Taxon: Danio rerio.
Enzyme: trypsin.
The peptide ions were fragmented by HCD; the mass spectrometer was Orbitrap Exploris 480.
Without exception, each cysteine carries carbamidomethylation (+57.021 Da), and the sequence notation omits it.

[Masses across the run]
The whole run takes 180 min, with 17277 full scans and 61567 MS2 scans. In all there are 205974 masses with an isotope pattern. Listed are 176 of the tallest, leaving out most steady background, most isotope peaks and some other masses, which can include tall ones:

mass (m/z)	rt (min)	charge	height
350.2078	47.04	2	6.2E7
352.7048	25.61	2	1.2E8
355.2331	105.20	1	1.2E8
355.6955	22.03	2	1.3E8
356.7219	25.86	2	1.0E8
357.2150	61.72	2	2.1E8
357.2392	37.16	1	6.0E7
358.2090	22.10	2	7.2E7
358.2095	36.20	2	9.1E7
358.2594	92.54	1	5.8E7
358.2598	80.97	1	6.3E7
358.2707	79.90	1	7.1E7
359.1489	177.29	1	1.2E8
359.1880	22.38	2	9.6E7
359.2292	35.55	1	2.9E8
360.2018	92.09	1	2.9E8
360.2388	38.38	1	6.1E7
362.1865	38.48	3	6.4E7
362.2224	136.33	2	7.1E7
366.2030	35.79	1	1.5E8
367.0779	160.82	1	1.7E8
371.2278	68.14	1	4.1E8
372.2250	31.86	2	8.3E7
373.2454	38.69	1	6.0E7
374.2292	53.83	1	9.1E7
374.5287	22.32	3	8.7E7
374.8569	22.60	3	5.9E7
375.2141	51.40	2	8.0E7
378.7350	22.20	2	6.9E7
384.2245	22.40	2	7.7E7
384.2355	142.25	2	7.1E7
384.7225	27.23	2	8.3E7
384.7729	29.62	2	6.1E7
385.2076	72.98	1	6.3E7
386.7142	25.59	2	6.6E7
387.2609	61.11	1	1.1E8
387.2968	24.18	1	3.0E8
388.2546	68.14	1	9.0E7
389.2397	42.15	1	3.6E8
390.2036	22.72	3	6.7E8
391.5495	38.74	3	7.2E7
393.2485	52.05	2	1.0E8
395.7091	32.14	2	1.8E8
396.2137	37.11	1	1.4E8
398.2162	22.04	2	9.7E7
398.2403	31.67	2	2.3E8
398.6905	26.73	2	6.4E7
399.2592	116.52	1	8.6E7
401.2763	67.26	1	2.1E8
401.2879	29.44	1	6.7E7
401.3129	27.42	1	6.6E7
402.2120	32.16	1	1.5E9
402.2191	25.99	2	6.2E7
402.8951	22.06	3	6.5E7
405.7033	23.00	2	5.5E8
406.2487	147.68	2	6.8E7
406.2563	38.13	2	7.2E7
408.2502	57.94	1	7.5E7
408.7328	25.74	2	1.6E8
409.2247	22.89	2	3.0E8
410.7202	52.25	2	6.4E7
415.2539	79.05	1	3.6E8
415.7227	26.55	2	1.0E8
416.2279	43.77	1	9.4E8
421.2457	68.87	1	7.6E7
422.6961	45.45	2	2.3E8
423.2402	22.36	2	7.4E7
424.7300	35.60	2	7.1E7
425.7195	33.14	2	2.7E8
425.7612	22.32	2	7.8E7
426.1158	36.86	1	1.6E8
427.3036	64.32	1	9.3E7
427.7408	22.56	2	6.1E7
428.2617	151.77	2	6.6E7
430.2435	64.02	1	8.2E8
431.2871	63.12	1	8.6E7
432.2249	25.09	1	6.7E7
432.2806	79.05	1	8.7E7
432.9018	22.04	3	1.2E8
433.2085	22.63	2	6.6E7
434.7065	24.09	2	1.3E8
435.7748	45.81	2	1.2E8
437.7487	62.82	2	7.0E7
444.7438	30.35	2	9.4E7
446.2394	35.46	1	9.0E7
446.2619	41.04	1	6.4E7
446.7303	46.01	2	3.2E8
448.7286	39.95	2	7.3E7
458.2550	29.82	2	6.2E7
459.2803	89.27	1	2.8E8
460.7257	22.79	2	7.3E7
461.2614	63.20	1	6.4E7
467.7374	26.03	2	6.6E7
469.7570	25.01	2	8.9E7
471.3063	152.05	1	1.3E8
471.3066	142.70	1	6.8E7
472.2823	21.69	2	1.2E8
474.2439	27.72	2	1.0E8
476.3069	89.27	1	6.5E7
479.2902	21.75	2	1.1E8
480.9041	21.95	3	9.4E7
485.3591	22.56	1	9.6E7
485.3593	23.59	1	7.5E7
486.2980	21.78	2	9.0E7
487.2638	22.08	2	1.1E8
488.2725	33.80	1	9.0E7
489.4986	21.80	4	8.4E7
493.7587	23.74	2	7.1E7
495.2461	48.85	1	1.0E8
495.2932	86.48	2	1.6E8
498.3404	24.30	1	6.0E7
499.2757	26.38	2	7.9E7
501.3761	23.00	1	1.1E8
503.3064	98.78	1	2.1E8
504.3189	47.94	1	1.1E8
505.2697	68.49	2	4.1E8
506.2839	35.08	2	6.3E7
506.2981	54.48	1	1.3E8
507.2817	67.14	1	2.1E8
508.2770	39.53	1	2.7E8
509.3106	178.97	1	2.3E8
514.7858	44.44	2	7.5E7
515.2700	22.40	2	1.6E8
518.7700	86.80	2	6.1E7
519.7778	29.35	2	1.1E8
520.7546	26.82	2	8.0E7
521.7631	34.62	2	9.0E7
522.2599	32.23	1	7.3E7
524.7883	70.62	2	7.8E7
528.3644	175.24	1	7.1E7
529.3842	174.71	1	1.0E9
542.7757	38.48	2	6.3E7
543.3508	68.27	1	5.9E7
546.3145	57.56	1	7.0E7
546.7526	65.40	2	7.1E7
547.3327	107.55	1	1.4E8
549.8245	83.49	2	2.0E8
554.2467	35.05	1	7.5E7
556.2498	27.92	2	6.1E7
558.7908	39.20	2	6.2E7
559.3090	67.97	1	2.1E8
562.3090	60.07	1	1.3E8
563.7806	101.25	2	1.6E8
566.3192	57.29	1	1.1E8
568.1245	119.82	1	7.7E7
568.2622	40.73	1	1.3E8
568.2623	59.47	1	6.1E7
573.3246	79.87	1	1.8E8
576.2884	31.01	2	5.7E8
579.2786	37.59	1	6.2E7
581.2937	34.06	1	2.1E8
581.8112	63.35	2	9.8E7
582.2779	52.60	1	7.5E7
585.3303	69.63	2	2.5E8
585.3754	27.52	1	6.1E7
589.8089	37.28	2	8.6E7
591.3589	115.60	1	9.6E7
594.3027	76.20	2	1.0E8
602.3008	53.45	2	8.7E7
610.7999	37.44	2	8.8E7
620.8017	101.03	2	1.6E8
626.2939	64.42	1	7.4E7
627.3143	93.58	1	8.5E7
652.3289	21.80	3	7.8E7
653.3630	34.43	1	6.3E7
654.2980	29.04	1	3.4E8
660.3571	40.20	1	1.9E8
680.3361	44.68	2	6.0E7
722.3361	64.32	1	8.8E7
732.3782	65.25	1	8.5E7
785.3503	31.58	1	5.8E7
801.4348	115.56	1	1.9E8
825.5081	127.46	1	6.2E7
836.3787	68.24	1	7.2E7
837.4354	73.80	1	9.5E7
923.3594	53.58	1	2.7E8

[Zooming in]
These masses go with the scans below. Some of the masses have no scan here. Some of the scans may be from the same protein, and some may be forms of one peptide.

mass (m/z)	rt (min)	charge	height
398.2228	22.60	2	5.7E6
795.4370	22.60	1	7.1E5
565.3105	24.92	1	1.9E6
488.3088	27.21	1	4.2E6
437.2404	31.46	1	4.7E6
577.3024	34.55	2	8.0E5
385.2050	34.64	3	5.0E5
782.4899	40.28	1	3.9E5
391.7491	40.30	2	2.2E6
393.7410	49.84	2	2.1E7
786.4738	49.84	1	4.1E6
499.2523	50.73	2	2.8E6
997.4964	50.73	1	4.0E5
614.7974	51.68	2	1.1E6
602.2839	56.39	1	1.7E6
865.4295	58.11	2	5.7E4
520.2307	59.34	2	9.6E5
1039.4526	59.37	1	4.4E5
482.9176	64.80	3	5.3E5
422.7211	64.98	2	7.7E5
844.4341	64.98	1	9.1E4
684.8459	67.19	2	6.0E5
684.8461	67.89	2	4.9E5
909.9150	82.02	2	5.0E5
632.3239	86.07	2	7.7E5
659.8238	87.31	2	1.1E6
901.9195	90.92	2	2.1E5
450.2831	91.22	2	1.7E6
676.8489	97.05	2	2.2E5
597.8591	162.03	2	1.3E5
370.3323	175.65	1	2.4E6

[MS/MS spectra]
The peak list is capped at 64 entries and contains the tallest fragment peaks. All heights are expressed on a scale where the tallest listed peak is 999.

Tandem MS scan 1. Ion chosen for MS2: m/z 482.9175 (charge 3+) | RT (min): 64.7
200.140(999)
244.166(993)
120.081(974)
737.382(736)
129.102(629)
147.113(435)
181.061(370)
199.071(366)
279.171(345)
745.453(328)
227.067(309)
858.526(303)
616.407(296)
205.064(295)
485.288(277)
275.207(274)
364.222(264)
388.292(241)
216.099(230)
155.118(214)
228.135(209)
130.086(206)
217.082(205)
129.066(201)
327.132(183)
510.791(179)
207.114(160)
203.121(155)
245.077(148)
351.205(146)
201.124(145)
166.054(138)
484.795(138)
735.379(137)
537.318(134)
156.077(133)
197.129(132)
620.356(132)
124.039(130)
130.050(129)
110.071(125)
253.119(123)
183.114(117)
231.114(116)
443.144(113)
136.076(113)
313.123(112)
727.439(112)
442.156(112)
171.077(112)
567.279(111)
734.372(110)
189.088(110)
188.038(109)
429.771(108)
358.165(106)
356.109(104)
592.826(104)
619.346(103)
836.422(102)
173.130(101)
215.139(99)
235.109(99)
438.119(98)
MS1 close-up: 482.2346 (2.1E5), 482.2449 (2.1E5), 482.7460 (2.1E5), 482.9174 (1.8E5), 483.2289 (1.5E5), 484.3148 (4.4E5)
Matched peaks:
| m/z | ion |
|---|---|
| 147.113 | y1 |
| 275.207 | y2 |
| 388.292 | y3 |
| 616.407 | y5 |
| 745.453 | y6 |
| 858.526 | y7 |
| 429.771 | y7^2 |
| 537.318 | y9^2 |
| 245.077 | b2 |
| 129.102 | y1-18 |
| 130.086 | y1-17 |
| 727.439 | y6-18 |
| 364.222 | y6-18^2 |
| 484.795 | y8-18^2 |
| 485.288 | y8-17^2 |
| 592.826 | y10-18^2 |
| 227.067 | b2-18 |
| 356.109 | b3-18 |
| 443.144 | b4-18 |
| 217.082 | a2 |
| 358.165 | internal-LED |
Peptide call: EDESQLEDIIKK [99%]

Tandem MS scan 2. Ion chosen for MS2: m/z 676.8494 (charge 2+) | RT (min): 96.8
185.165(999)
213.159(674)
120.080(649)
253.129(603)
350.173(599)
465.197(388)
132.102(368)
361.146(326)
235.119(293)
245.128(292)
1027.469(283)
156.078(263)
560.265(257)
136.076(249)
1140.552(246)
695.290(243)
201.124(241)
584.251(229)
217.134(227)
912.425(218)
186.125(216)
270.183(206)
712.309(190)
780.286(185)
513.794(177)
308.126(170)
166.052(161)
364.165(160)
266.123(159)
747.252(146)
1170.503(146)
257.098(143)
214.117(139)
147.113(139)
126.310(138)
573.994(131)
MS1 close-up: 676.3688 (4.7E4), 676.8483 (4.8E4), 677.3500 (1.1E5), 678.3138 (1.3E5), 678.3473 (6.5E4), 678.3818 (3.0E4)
Matched peaks:
| m/z | ion |
|---|---|
| 156.078 | y1 |
| 253.129 | y2 |
| 584.251 | y5 |
| 712.309 | y6 |
| 912.425 | y8 |
| 1027.469 | y9 |
| 1140.552 | y10 |
| 213.159 | b2 |
| 235.119 | y2-18 |
| 364.165 | y3-18 |
| 695.290 | y6-17 |
| 185.165 | a2 |
| 201.124 | internal-TV |
Peptide call: LVIDTVQAMEPH [99%]

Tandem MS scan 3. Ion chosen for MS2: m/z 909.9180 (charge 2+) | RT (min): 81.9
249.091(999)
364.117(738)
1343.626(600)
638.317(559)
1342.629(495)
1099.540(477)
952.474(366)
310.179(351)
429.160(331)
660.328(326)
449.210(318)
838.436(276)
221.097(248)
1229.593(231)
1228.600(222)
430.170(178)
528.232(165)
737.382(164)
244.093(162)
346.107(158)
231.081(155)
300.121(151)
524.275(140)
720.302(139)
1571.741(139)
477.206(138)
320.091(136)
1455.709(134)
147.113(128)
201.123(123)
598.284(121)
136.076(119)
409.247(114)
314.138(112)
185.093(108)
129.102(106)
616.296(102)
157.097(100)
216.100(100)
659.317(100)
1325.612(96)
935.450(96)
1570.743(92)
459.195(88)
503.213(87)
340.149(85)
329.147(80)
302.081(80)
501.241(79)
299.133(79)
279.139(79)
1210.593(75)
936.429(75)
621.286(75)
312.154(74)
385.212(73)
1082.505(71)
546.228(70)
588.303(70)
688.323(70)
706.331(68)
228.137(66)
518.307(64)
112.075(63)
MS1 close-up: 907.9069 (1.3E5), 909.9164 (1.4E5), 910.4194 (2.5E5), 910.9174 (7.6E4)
Matched peaks:
| m/z | ion |
|---|---|
| 147.113 | y1 |
| 310.179 | y2 |
| 409.247 | y3 |
| 524.275 | y4 |
| 638.317 | y5 |
| 737.382 | y6 |
| 838.436 | y7 |
| 952.474 | y8 |
| 1099.540 | y9 |
| 1228.600 | y10 |
| 1342.629 | y11 |
| 1455.709 | y12 |
| 1570.743 | y13 |
| 249.091 | b2 |
| 364.117 | b3 |
| 477.206 | b4 |
| 129.102 | y1-18 |
| 621.286 | y5-17 |
| 935.450 | y8-17 |
| 1082.505 | y9-17 |
| 1210.593 | y10-18 |
| 1325.612 | y11-17 |
| 185.093 | b2-64 |
| 231.081 | b2-18 |
| 300.121 | b3-64 |
| 346.107 | b3-18 |
| 459.195 | b4-18 |
| 221.097 | a2 |
| 449.210 | a4 |
| 201.123 | internal-TV |
| 216.100 | internal-NT |
| 244.093 | internal-NE |
| 329.147 | internal-VND |
| 136.076 | imm Y |
| 1343.626 | y11 13C |
| 1571.741 | y13 13C |
Peptide call: M(+15.99)TDINEFNTVNDVYK [99%]

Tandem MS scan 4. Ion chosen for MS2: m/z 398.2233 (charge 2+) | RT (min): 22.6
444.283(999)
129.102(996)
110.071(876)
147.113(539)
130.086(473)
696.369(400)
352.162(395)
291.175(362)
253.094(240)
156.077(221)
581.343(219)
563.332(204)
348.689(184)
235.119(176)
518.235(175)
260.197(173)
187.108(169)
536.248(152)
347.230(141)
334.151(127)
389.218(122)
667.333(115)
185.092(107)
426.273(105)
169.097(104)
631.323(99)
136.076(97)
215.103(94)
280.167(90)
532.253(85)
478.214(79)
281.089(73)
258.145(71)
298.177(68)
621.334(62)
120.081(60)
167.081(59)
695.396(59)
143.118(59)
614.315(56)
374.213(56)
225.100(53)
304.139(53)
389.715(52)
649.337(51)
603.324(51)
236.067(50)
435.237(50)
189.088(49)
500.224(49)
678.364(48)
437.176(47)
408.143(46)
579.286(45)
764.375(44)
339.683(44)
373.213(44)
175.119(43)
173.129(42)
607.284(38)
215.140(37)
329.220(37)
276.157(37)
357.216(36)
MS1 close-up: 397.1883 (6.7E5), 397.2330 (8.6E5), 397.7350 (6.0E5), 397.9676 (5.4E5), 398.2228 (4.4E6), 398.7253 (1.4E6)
Matched peaks:
| m/z | ion |
|---|---|
| 147.113 | y1 |
| 260.197 | y2 |
| 347.230 | y3 |
| 444.283 | y4 |
| 581.343 | y5 |
| 291.175 | y5^2 |
| 696.369 | y6 |
| 348.689 | y6^2 |
| 215.103 | b2 |
| 352.162 | b3 |
| 536.248 | b5 |
| 649.337 | b6 |
| 129.102 | y1-18 |
| 130.086 | y1-17 |
| 329.220 | y3-18 |
| 426.273 | y4-18 |
| 563.332 | y5-18 |
| 678.364 | y6-18 |
| 339.683 | y6-18^2 |
| 334.151 | b3-18 |
| 518.235 | b5-18 |
| 631.323 | b6-18 |
| 187.108 | a2 |
| 621.334 | a6 |
| 389.218 | precursor-18^2 |
| 167.081 | internal-PS-18 |
| 185.092 | internal-PS |
| 225.100 | internal-DH-28 |
| 235.119 | internal-HP |
| 253.094 | internal-DH |
| 280.167 | internal-PSI-18 |
| 298.177 | internal-PSI |
| 435.237 | internal-HPSI |
| 437.176 | internal-DHPS |
| 110.071 | imm H |
Peptide call: VDHPSIK [99%]

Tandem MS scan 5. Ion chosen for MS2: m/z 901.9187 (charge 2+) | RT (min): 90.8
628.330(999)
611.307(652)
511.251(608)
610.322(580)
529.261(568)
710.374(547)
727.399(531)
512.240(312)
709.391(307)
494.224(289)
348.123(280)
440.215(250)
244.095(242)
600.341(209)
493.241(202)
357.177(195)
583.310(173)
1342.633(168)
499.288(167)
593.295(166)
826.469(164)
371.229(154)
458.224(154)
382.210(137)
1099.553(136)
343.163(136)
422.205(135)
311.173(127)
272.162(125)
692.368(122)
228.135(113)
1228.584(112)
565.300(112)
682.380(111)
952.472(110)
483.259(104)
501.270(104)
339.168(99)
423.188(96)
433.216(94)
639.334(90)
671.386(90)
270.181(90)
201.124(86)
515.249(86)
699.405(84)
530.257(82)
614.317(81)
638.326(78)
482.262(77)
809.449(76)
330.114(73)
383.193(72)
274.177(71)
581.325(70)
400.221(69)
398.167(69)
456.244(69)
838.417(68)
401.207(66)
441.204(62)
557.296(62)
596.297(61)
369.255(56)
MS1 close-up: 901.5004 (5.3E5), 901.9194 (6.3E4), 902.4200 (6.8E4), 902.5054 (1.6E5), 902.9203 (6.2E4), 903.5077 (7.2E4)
Against scan 3, the neutral mass is about 16.00 Da lighter. Recurring here: scan 3's y5, y7, y8, y9, y10 and y11. Shifted by that mass: scan 3's b3 to 348.123.
Matched peaks:
| m/z | ion |
|---|---|
| 638.326 | y5 |
| 838.417 | y7 |
| 952.472 | y8 |
| 1099.553 | y9 |
| 1228.584 | y10 |
| 1342.633 | y11 |
| 348.123 | b3 |
| 330.114 | b3-18 |
Peptide call: MTDINEFNTVNDVYK [90%]

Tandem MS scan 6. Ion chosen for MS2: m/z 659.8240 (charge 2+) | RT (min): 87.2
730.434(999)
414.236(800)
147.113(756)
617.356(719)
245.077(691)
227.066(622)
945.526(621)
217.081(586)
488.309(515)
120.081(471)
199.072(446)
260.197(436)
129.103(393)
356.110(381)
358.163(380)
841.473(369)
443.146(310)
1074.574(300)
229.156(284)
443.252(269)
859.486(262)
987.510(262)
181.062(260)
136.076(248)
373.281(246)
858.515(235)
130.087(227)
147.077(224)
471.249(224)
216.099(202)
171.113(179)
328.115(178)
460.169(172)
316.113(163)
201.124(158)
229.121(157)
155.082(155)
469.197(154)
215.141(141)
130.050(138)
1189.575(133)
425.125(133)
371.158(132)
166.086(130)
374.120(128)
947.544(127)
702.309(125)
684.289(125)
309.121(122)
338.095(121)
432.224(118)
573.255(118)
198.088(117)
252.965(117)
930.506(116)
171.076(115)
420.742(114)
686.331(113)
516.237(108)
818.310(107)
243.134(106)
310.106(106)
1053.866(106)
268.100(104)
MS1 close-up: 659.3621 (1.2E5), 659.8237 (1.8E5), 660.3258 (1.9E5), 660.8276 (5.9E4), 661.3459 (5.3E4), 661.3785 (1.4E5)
Against scan 1, the neutral mass is about 128.10 Da lighter. Shared peaks include scan 1's b2 and y1. Shifted by that mass: scan 1's y3 to 260.197 (y2 here), y5 to 488.309 (y4 here), y6 to 617.356 (y5 here), y7 to 730.434 (y6 here).
Matched peaks:
| m/z | ion |
|---|---|
| 147.113 | y1 |
| 260.197 | y2 |
| 373.281 | y3 |
| 488.309 | y4 |
| 617.356 | y5 |
| 730.434 | y6 |
| 945.526 | y8 |
| 1074.574 | y9 |
| 245.077 | b2 |
| 374.120 | b3 |
| 129.103 | y1-18 |
| 130.087 | y1-17 |
| 841.473 | y7-17 |
| 420.742 | y7-18^2 |
| 227.066 | b2-18 |
| 356.110 | b3-18 |
| 684.289 | b6-18 |
| 217.081 | a2 |
| 198.088 | internal-SQ-18 |
| 215.141 | internal-LE-28 |
| 216.099 | internal-SQ |
| 243.134 | internal-LE |
| 358.163 | internal-LED |
| 460.169 | internal-DESQ |
| 471.249 | internal-LEDI |
Peptide call: EDESQLEDIIK [99%]

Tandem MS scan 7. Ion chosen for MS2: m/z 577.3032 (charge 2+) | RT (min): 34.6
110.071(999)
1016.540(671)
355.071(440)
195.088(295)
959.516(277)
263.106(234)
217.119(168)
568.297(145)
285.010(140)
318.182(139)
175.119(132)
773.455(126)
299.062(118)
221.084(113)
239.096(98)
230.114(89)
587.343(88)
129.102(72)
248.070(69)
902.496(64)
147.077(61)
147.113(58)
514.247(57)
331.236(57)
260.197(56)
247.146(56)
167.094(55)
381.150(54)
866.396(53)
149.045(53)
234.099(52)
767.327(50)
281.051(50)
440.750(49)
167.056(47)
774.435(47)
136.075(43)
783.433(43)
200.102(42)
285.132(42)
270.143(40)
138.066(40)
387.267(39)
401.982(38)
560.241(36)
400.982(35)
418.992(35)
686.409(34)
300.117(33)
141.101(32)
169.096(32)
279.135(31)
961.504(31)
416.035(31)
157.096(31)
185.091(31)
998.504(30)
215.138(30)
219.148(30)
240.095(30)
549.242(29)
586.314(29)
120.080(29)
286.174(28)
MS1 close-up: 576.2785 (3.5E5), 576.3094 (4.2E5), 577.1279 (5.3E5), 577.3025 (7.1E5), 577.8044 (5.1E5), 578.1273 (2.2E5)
Matched peaks:
| m/z | ion |
|---|---|
| 175.119 | y1 |
| 387.267 | y3 |
| 587.343 | y5 |
| 686.409 | y6 |
| 773.455 | y7 |
| 902.496 | y8 |
| 959.516 | y9 |
| 1016.540 | y10 |
| 195.088 | b2 |
| 381.150 | b4 |
| 767.327 | b8 |
| 866.396 | b9 |
| 234.099 | b3-18 |
| 549.242 | b6-18 |
| 167.094 | a2 |
| 568.297 | precursor-18^2 |
| 110.071 | imm H |
Peptide call: HGGESVAEVLR [99%]

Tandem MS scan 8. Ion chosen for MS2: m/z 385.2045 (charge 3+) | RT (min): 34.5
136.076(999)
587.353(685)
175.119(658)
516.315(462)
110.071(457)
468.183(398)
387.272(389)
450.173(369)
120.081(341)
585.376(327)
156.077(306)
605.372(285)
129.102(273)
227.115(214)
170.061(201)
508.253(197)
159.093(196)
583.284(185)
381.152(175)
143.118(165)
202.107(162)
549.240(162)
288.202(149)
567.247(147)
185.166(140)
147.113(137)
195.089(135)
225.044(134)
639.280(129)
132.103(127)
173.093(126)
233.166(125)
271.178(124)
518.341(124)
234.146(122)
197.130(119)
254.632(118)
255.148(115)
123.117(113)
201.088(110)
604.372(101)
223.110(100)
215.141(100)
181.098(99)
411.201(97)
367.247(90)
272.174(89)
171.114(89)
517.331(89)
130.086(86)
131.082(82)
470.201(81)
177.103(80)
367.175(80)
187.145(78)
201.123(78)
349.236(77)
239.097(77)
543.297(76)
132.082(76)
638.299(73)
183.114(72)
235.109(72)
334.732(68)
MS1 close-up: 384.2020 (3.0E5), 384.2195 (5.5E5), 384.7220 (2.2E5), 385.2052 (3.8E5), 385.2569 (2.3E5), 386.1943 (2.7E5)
Same neutral mass as scan 7, at another charge and at about the same time. Recurring here: scan 7's b2, b4, y1, y3 and y5.
Matched peaks:
| m/z | ion |
|---|---|
| 175.119 | y1 |
| 288.202 | y2 |
| 387.272 | y3 |
| 516.315 | y4 |
| 587.353 | y5 |
| 195.089 | b2 |
| 381.152 | b4 |
| 468.183 | b5 |
| 567.247 | b6 |
| 271.178 | y2-17 |
| 450.173 | b5-18 |
| 549.240 | b6-18 |
| 110.071 | imm H |
Peptide call: HGGESVAEVLR [99%]

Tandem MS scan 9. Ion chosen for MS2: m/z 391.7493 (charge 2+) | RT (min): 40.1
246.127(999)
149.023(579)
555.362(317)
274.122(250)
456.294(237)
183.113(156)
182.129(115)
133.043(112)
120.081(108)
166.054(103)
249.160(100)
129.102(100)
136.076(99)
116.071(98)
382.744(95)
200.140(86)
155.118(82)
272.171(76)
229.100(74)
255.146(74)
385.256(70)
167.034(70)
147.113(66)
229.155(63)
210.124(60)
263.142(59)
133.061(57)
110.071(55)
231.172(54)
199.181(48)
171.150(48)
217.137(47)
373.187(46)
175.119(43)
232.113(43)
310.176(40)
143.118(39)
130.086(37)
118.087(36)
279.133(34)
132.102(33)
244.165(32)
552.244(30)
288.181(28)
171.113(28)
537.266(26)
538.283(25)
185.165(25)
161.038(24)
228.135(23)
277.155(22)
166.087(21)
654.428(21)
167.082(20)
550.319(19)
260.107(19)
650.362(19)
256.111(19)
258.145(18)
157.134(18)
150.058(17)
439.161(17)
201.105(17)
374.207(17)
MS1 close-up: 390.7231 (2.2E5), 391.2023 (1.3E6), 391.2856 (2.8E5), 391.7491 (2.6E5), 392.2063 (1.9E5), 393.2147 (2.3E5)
Matched peaks:
| m/z | ion |
|---|---|
| 175.119 | y1 |
| 272.171 | y2 |
| 385.256 | y3 |
| 456.294 | y4 |
| 555.362 | y5 |
| 654.428 | y6 |
| 228.135 | b2 |
| 255.146 | y2-17 |
| 210.124 | b2-18 |
| 310.176 | b3-17 |
| 200.140 | a2 |
| 382.744 | precursor-18^2 |
Peptide call: QVVALPR [99%]

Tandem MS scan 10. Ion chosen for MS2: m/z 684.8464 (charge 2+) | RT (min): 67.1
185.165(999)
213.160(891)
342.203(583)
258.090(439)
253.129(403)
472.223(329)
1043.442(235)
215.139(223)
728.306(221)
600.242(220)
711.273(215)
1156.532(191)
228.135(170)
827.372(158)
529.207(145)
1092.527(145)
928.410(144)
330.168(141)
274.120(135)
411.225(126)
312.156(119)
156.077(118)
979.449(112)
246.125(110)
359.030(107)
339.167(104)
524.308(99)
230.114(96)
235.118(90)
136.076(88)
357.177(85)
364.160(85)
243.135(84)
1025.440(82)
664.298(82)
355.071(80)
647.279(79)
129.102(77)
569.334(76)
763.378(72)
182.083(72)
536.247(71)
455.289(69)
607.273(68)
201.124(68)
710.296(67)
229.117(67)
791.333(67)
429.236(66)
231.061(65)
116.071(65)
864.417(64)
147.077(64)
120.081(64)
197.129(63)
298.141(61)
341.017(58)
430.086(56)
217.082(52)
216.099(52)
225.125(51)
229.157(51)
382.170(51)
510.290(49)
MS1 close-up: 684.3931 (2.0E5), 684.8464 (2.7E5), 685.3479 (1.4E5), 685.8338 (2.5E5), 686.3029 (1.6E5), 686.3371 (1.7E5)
Against scan 2, this peptide measures about 15.99 Da heavier. The peaks in common include that scan's b2, y1 and y2. Moved by the same mass: scan 2's y5 to 600.242, y6 to 728.306, y8 to 928.410, y9 to 1043.442, y10 to 1156.532.
Matched peaks:
| m/z | ion |
|---|---|
| 156.077 | y1 |
| 253.129 | y2 |
| 382.170 | y3 |
| 529.207 | y4 |
| 600.242 | y5 |
| 728.306 | y6 |
| 827.372 | y7 |
| 928.410 | y8 |
| 1043.442 | y9 |
| 1156.532 | y10 |
| 213.160 | b2 |
| 235.118 | y2-18 |
| 364.160 | y3-18 |
| 536.247 | y5-64 |
| 710.296 | y6-18 |
| 711.273 | y6-17 |
| 763.378 | y7-64 |
| 864.417 | y8-64 |
| 979.449 | y9-64 |
| 1025.440 | y9-18 |
| 1092.527 | y10-64 |
| 524.308 | b5-18 |
| 185.165 | a2 |
| 201.124 | internal-TV |
| 217.082 | internal-DT |
| 228.135 | internal-VQ |
| 229.117 | internal-ID |
| 312.156 | internal-IDT-18 |
| 330.168 | internal-IDT |
| 429.236 | internal-VIDT |
Peptide call: LVIDTVQAM(+15.99)EPH [99%]

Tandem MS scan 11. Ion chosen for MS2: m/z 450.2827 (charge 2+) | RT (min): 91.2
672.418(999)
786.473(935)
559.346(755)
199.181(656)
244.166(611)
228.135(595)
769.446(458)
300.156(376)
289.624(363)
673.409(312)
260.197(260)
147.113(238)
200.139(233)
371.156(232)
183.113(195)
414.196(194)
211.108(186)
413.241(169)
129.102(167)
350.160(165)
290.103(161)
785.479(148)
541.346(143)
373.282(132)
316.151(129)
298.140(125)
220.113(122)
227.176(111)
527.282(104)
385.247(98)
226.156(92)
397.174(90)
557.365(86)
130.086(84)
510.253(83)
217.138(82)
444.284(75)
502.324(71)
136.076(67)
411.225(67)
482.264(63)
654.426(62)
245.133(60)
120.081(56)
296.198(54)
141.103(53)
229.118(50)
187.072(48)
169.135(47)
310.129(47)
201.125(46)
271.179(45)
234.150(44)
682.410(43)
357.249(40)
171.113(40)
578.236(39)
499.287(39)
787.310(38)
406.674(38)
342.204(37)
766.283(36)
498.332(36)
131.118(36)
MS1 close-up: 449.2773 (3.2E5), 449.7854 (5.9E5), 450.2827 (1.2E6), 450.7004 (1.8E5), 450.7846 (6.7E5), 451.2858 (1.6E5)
Matched peaks:
| m/z | ion |
|---|---|
| 147.113 | y1 |
| 260.197 | y2 |
| 373.282 | y3 |
| 502.324 | y4 |
| 559.346 | y5 |
| 786.473 | y7 |
| 228.135 | b2 |
| 527.282 | b5 |
| 129.102 | y1-18 |
| 130.086 | y1-17 |
| 654.426 | y6-18 |
| 769.446 | y7-17 |
| 211.108 | b2-17 |
| 510.253 | b5-17 |
| 200.139 | a2 |
| 499.287 | a5 |
| 171.113 | internal-IG |
| 187.072 | internal-GE |
| 199.181 | internal-IL-28 |
| 227.176 | internal-IL |
| 300.156 | internal-IGE |
| 413.241 | internal-IGEI |
| 414.196 | internal-NIGE |
Peptide call: INIGEILK [99%]

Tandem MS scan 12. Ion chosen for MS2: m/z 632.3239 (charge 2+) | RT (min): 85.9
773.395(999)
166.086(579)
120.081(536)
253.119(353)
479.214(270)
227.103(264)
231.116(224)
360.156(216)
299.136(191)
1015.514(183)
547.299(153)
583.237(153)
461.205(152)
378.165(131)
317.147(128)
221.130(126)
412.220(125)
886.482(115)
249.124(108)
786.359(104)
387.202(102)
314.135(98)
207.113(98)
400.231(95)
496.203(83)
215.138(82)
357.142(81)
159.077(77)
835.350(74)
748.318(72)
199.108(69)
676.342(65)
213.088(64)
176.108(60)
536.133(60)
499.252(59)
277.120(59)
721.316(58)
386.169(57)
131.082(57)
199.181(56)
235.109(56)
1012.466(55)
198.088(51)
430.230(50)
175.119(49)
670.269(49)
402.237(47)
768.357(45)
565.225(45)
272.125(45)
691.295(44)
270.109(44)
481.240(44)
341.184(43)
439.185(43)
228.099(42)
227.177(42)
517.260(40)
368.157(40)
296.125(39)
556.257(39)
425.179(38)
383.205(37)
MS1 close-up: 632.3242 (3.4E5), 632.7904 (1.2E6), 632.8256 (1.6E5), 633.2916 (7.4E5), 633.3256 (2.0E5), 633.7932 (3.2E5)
Matched peaks:
| m/z | ion |
|---|---|
| 175.119 | y1 |
| 400.231 | y3 |
| 547.299 | y4 |
| 676.342 | y5 |
| 773.395 | y6 |
| 387.202 | y6^2 |
| 886.482 | y7 |
| 1015.514 | y8 |
| 249.124 | b2 |
| 378.165 | b3 |
| 383.205 | y3-17 |
| 231.116 | b2-18 |
| 360.156 | b3-18 |
| 221.130 | a2 |
| 199.108 | internal-PE-28 |
| 227.103 | internal-PE |
| 277.120 | internal-EF |
| 120.081 | imm F |
Peptide call: FTELPEFPQR [99%]

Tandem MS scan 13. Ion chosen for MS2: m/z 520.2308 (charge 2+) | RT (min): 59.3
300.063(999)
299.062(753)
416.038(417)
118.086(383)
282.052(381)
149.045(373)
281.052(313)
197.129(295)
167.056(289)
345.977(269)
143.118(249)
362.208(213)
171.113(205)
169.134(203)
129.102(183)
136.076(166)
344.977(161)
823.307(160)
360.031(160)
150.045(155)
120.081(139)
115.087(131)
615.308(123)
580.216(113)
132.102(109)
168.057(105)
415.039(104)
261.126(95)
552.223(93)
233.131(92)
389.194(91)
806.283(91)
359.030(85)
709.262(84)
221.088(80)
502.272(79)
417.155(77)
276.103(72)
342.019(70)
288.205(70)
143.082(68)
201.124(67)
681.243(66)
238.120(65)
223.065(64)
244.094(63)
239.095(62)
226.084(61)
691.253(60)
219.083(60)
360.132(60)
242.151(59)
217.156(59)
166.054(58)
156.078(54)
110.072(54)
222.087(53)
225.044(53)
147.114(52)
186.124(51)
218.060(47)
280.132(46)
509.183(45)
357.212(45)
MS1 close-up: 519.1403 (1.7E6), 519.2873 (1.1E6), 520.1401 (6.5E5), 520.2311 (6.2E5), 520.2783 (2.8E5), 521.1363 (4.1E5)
Matched peaks:
| m/z | ion |
|---|---|
| 118.086 | y1 |
| 217.156 | y2 |
| 143.082 | b2 |
| 360.132 | b4 |
| 417.155 | b5 |
| 580.216 | b6 |
| 709.262 | b7 |
| 823.307 | b8 |
| 691.253 | b7-18 |
| 806.283 | b8-17 |
| 115.087 | a2 |
| 552.223 | a6 |
| 136.076 | imm Y |
Peptide call: AAGCGYENVV [99%]

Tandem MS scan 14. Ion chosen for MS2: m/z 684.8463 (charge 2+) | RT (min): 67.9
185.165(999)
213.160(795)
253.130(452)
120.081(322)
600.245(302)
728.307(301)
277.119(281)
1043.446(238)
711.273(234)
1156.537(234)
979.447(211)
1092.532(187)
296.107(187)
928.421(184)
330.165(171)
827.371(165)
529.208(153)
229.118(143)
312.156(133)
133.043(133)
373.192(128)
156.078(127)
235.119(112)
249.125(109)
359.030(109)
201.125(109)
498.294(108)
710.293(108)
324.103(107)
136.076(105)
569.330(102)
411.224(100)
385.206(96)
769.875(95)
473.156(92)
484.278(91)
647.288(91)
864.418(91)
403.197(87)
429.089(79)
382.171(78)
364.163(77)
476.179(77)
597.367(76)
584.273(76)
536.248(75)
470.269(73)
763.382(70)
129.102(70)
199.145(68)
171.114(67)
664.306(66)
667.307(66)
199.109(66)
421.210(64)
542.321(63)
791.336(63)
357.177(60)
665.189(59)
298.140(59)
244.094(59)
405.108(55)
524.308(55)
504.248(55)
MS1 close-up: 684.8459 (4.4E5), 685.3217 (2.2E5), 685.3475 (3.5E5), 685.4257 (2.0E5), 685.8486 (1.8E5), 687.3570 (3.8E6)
The same precursor as scan 10. Shared peaks include that scan's y3, y4, y5, y6, y7, y8, y9 and y10.
Matched peaks:
| m/z | ion |
|---|---|
| 156.078 | y1 |
| 253.130 | y2 |
| 382.171 | y3 |
| 529.208 | y4 |
| 600.245 | y5 |
| 728.307 | y6 |
| 827.371 | y7 |
| 928.421 | y8 |
| 1043.446 | y9 |
| 1156.537 | y10 |
| 213.160 | b2 |
| 542.321 | b5 |
| 235.119 | y2-18 |
| 364.163 | y3-18 |
| 536.248 | y5-64 |
| 664.306 | y6-64 |
| 710.293 | y6-18 |
| 711.273 | y6-17 |
| 864.418 | y8-64 |
| 979.447 | y9-64 |
| 1092.532 | y10-64 |
| 524.308 | b5-18 |
| 185.165 | a2 |
| 201.125 | internal-TV |
| 229.118 | internal-ID |
| 312.156 | internal-IDT-18 |
| 330.165 | internal-IDT |
| 476.179 | internal-QAM(+15.99)E |
Peptide call: LVIDTVQAM(+15.99)EPH [99%]

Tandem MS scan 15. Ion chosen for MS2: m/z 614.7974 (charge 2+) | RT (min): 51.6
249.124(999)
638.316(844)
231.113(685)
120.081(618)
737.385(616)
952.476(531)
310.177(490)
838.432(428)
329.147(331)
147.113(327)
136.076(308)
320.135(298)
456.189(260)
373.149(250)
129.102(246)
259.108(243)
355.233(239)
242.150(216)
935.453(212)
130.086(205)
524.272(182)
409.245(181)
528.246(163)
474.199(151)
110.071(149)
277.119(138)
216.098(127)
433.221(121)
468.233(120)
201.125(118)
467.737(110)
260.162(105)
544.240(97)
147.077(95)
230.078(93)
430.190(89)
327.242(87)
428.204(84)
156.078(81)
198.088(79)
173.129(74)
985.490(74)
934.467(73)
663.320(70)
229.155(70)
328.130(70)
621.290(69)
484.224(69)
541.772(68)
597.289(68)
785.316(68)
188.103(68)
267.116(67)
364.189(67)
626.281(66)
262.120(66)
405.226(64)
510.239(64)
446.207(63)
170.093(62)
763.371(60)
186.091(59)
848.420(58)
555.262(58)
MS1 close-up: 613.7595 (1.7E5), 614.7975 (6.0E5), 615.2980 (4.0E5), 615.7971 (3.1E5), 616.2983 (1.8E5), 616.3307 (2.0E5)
Relative to scan 5, this peptide measures about 574.24 Da lighter. Recurring here: that scan's y5, y7 and y8.
Matched peaks:
| m/z | ion |
|---|---|
| 147.113 | y1 |
| 310.177 | y2 |
| 409.245 | y3 |
| 524.272 | y4 |
| 638.316 | y5 |
| 737.385 | y6 |
| 838.432 | y7 |
| 952.476 | y8 |
| 277.119 | b2 |
| 129.102 | y1-18 |
| 130.086 | y1-17 |
| 621.290 | y5-17 |
| 934.467 | y8-18 |
| 935.453 | y8-17 |
| 467.737 | y8-18^2 |
| 468.233 | y8-17^2 |
| 259.108 | b2-18 |
| 373.149 | b3-18 |
| 474.199 | b4-18 |
| 249.124 | a2 |
| 173.129 | internal-TV-28 |
| 188.103 | internal-NT-28 |
| 198.088 | internal-NT-18 |
| 201.125 | internal-TV |
| 216.098 | internal-NT |
| 230.078 | internal-ND |
| 262.120 | internal-FN |
| 329.147 | internal-VND |
| 120.081 | imm F |
| 136.076 | imm Y |
Peptide call: EFNTVNDVYK [99%]

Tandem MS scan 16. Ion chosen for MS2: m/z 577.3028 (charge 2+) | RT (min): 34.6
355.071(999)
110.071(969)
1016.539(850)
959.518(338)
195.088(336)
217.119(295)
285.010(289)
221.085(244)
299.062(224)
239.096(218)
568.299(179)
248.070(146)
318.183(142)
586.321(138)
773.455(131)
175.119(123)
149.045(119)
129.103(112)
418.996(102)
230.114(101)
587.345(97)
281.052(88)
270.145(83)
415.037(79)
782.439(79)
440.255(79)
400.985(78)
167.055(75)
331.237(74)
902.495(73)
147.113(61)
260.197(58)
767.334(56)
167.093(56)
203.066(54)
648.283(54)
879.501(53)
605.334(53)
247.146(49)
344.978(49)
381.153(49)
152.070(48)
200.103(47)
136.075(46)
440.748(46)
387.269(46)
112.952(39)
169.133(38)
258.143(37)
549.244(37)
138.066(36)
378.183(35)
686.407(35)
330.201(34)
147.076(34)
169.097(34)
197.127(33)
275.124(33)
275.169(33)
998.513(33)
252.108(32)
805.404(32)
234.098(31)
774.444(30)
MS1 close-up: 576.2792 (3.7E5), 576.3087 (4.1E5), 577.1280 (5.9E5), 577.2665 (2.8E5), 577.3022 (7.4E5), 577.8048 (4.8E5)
Same neutral mass as scan 8, at another charge and at about the same time. Shared peaks include that scan's b2, b4, y1, y3 and y5.
Matched peaks:
| m/z | ion |
|---|---|
| 175.119 | y1 |
| 387.269 | y3 |
| 587.345 | y5 |
| 773.455 | y7 |
| 902.495 | y8 |
| 959.518 | y9 |
| 1016.539 | y10 |
| 195.088 | b2 |
| 252.108 | b3 |
| 381.153 | b4 |
| 767.334 | b8 |
| 998.513 | y10-18 |
| 234.098 | b3-18 |
| 549.244 | b6-18 |
| 275.124 | b6-18^2 |
| 167.093 | a2 |
| 568.299 | precursor-18^2 |
| 258.143 | internal-SVA |
| 110.071 | imm H |
Peptide call: HGGESVAEVLR [99%]

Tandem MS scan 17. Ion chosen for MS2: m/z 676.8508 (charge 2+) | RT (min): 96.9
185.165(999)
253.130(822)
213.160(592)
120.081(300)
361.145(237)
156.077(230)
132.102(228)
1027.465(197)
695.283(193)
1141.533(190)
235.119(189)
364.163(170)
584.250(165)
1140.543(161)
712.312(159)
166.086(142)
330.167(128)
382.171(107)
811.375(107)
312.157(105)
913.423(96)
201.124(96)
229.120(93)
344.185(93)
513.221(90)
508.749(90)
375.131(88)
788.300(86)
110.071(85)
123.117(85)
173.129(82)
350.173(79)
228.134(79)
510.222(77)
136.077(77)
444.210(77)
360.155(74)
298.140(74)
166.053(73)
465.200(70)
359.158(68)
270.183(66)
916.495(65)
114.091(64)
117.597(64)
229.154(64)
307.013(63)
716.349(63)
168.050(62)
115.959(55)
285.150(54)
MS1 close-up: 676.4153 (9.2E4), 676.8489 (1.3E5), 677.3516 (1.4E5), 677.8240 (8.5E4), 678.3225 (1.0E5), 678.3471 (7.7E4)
Same precursor as scan 2 and at about the same time. Recurring here: that scan's b2, y1, y2, y5, y6, y9 and y10.
Matched peaks:
| m/z | ion |
|---|---|
| 156.077 | y1 |
| 253.130 | y2 |
| 382.171 | y3 |
| 513.221 | y4 |
| 584.250 | y5 |
| 712.312 | y6 |
| 811.375 | y7 |
| 1027.465 | y9 |
| 1140.543 | y10 |
| 213.160 | b2 |
| 235.119 | y2-18 |
| 364.163 | y3-18 |
| 695.283 | y6-17 |
| 185.165 | a2 |
| 173.129 | internal-TV-28 |
| 201.124 | internal-TV |
| 228.134 | internal-VQ |
| 229.120 | internal-ID |
| 312.157 | internal-IDT-18 |
| 330.167 | internal-IDT |
| 444.210 | internal-DTVQ |
| 110.071 | imm H |
Peptide call: LVIDTVQAMEPH [99%]

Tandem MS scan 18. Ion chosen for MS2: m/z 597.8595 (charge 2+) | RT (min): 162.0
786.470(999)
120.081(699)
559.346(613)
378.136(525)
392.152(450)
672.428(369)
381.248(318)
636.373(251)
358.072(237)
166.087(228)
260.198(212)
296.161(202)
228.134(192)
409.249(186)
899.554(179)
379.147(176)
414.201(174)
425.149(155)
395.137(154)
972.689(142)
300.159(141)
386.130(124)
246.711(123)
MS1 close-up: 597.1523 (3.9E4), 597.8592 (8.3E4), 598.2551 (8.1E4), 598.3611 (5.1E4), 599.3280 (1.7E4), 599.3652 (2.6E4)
Compared with scan 11, this peptide measures about 295.15 Da heavier. Shared peaks include that scan's y2, y5 and y7.
Matched peaks:
| m/z | ion |
|---|---|
| 260.198 | y2 |
| 559.346 | y5 |
| 672.428 | y6 |
| 786.470 | y7 |
| 899.554 | y8 |
| 296.161 | b3 |
| 409.249 | b4 |
| 636.373 | b6 |
| 381.248 | a4 |
| 228.134 | internal-IN |
| 300.159 | internal-IGE |
| 414.201 | internal-NIGE |
Peptide call: (-17.03)-QALINIGEILK [99%]

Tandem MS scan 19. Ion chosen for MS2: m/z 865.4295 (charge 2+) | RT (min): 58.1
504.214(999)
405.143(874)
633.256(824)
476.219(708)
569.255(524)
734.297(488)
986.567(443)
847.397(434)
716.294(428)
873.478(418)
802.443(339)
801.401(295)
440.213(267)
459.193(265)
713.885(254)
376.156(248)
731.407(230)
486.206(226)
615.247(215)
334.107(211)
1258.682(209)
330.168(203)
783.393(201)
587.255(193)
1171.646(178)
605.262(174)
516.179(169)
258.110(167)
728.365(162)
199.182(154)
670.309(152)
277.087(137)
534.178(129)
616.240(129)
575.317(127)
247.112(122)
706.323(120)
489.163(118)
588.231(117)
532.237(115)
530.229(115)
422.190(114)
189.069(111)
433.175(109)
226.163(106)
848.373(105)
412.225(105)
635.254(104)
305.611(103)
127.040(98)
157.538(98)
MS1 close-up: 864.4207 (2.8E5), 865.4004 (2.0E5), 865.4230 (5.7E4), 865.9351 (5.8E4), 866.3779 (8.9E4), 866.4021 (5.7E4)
Matched peaks:
| m/z | ion |
|---|---|
| 575.317 | y5 |
| 731.407 | y7 |
| 802.443 | y8 |
| 873.478 | y9 |
| 986.567 | y10 |
| 1171.646 | y12 |
| 1258.682 | y13 |
| 713.885 | y15^2 |
| 189.069 | b2 |
| 616.240 | b7 |
Peptide call: GMDPASGQLAAGVQAQTK [99%]

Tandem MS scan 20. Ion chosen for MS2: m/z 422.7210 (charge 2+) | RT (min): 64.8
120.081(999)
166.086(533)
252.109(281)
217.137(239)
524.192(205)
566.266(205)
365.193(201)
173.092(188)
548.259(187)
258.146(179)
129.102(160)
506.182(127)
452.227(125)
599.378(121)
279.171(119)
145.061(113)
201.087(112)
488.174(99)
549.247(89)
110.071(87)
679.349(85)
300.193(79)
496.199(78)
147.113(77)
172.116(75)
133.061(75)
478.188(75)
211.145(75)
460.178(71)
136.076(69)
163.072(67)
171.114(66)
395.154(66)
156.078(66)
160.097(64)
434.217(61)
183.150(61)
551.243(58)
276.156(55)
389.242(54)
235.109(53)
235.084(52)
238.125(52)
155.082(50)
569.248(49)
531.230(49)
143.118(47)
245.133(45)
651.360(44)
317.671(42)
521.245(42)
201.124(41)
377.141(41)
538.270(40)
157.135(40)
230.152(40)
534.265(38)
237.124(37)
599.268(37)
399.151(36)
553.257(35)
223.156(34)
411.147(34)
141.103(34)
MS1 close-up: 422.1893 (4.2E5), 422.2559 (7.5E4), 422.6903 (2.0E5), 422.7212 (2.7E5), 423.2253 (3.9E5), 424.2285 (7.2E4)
Matched peaks:
| m/z | ion |
|---|---|
| 166.086 | y1 |
| 279.171 | y2 |
| 252.109 | b2 |
| 365.193 | b3 |
| 452.227 | b4 |
| 566.266 | b5 |
| 679.349 | b6 |
| 235.084 | b2-17 |
| 434.217 | b4-18 |
| 548.259 | b5-18 |
| 549.247 | b5-17 |
| 538.270 | a5 |
| 651.360 | a6 |
| 201.124 | internal-LS |
| 110.071 | imm H |
| 120.081 | imm F |
Peptide call: NHLSNLF [95%]

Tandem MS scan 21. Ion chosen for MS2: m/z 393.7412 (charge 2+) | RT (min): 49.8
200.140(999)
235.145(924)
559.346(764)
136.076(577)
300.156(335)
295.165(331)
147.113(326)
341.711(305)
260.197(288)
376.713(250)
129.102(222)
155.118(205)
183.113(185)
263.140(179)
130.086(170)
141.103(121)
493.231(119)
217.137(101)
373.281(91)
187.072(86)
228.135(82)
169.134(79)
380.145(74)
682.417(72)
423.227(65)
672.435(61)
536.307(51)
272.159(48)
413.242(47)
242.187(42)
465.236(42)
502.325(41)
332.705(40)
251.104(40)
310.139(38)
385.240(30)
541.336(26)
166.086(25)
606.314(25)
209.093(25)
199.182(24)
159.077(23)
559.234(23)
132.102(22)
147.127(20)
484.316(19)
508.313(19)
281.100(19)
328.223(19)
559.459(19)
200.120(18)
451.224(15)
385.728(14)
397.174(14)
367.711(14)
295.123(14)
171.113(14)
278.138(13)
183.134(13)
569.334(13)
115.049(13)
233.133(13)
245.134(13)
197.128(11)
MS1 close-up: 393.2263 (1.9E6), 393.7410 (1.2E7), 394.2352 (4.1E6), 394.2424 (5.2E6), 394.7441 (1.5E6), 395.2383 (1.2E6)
Compared with scan 11, the neutral mass is about 113.08 Da lighter. Shared peaks include that scan's y1, y2, y3, y4 and y5.
Matched peaks:
| m/z | ion |
|---|---|
| 147.113 | y1 |
| 260.197 | y2 |
| 373.281 | y3 |
| 502.325 | y4 |
| 559.346 | y5 |
| 672.435 | y6 |
| 228.135 | b2 |
| 129.102 | y1-18 |
| 130.086 | y1-17 |
| 242.187 | y2-18 |
| 484.316 | y4-18 |
| 541.336 | y5-18 |
| 397.174 | b4-17 |
| 200.140 | a2 |
| 300.156 | internal-IGE |
| 413.242 | internal-IGEI |
Peptide call: NIGEILK [99%]

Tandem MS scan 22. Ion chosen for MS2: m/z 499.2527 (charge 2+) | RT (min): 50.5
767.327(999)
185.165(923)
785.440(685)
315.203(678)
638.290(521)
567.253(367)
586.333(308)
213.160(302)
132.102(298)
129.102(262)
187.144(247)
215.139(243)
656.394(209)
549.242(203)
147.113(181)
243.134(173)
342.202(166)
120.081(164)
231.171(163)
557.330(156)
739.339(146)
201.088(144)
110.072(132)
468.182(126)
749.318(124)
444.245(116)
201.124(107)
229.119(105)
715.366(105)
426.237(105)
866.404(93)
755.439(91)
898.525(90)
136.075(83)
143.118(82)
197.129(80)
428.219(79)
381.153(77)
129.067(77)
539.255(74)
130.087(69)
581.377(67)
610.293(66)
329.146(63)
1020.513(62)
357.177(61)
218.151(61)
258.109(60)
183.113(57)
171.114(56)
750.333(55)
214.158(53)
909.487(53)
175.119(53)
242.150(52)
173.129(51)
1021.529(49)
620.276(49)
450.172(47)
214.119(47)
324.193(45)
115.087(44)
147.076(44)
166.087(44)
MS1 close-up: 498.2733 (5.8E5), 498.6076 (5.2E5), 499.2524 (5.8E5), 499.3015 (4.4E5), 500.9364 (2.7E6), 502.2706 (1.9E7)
Relative to scan 16, the neutral mass is about 156.10 Da lighter. The peaks in common include that scan's b4 and b8. Shifted by that mass: that scan's y3 to 231.171 (y2 here).
Matched peaks:
| m/z | ion |
|---|---|
| 132.102 | y1 |
| 231.171 | y2 |
| 381.153 | b4 |
| 468.182 | b5 |
| 567.253 | b6 |
| 638.290 | b7 |
| 767.327 | b8 |
| 866.404 | b9 |
| 213.160 | y2-18 |
| 342.202 | y3-18 |
| 450.172 | b5-18 |
| 549.242 | b6-18 |
| 620.276 | b7-18 |
| 749.318 | b8-18 |
| 539.255 | a6 |
| 610.293 | a7 |
| 739.339 | a8 |
| 110.072 | imm H |
Peptide call: HGGESVAEVL [99%]

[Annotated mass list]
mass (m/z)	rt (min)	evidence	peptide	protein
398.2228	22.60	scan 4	VDHPSIK	hyi
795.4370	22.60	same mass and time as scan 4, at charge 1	VDHPSIK	hyi
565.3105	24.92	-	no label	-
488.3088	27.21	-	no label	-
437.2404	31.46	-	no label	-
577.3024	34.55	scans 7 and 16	HGGESVAEVLR	ilvbl
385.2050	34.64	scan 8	HGGESVAEVLR	ilvbl
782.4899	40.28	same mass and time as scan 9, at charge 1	QVVALPR	rida
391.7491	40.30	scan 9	QVVALPR	rida
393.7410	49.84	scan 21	NIGEILK	rida
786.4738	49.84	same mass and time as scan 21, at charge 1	NIGEILK	rida
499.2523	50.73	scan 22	HGGESVAEVL	ilvbl
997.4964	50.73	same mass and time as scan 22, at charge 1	HGGESVAEVL	ilvbl
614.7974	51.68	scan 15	EFNTVNDVYK	rida
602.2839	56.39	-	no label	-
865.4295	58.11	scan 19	GMDPASGQLAAGVQAQTK	rida
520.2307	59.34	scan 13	AAGCGYENVV	rida
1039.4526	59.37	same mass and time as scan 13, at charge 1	AAGCGYENVV	rida
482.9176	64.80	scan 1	EDESQLEDIIKK	ilvbl
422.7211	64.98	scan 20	NHLSNLF	ilvbl
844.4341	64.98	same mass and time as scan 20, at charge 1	NHLSNLF	ilvbl
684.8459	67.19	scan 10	LVIDTVQAM(+15.99)EPH	bpnt1
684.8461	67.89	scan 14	LVIDTVQAM(+15.99)EPH	bpnt1
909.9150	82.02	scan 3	M(+15.99)TDINEFNTVNDVYK	rida
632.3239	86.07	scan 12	FTELPEFPQR	hyi
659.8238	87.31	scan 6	EDESQLEDIIK	ilvbl
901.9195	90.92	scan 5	MTDINEFNTVNDVYK	rida
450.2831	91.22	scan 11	INIGEILK	rida
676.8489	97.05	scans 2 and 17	LVIDTVQAMEPH	bpnt1
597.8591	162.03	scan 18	(-17.03)-QALINIGEILK	rida
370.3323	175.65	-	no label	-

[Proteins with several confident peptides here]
- Scans 1, 6, 7, 8, 16, 20 and 22: 5 peptides of 2-hydroxyacyl-CoA lyase 2 (ilvbl, Q6NV04). These scans cover residues 42-52, 232-238 and 581-592 of its 621 residues.
- Scans 3, 5, 9, 11, 13, 15, 18, 19 and 21: 8 peptides of 2-iminobutanoate/2-iminopropanoate deaminase (rida, Q6AXL2). These scans cover residues 38-76, 82-96 and 110-116 of its 135 residues.
- Scans 4 and 12: 2 peptides of Putative hydroxypyruvate isomerase (hyi, Q7T3H9). These scans cover residues 14-23 and 176-182 of its 276 residues.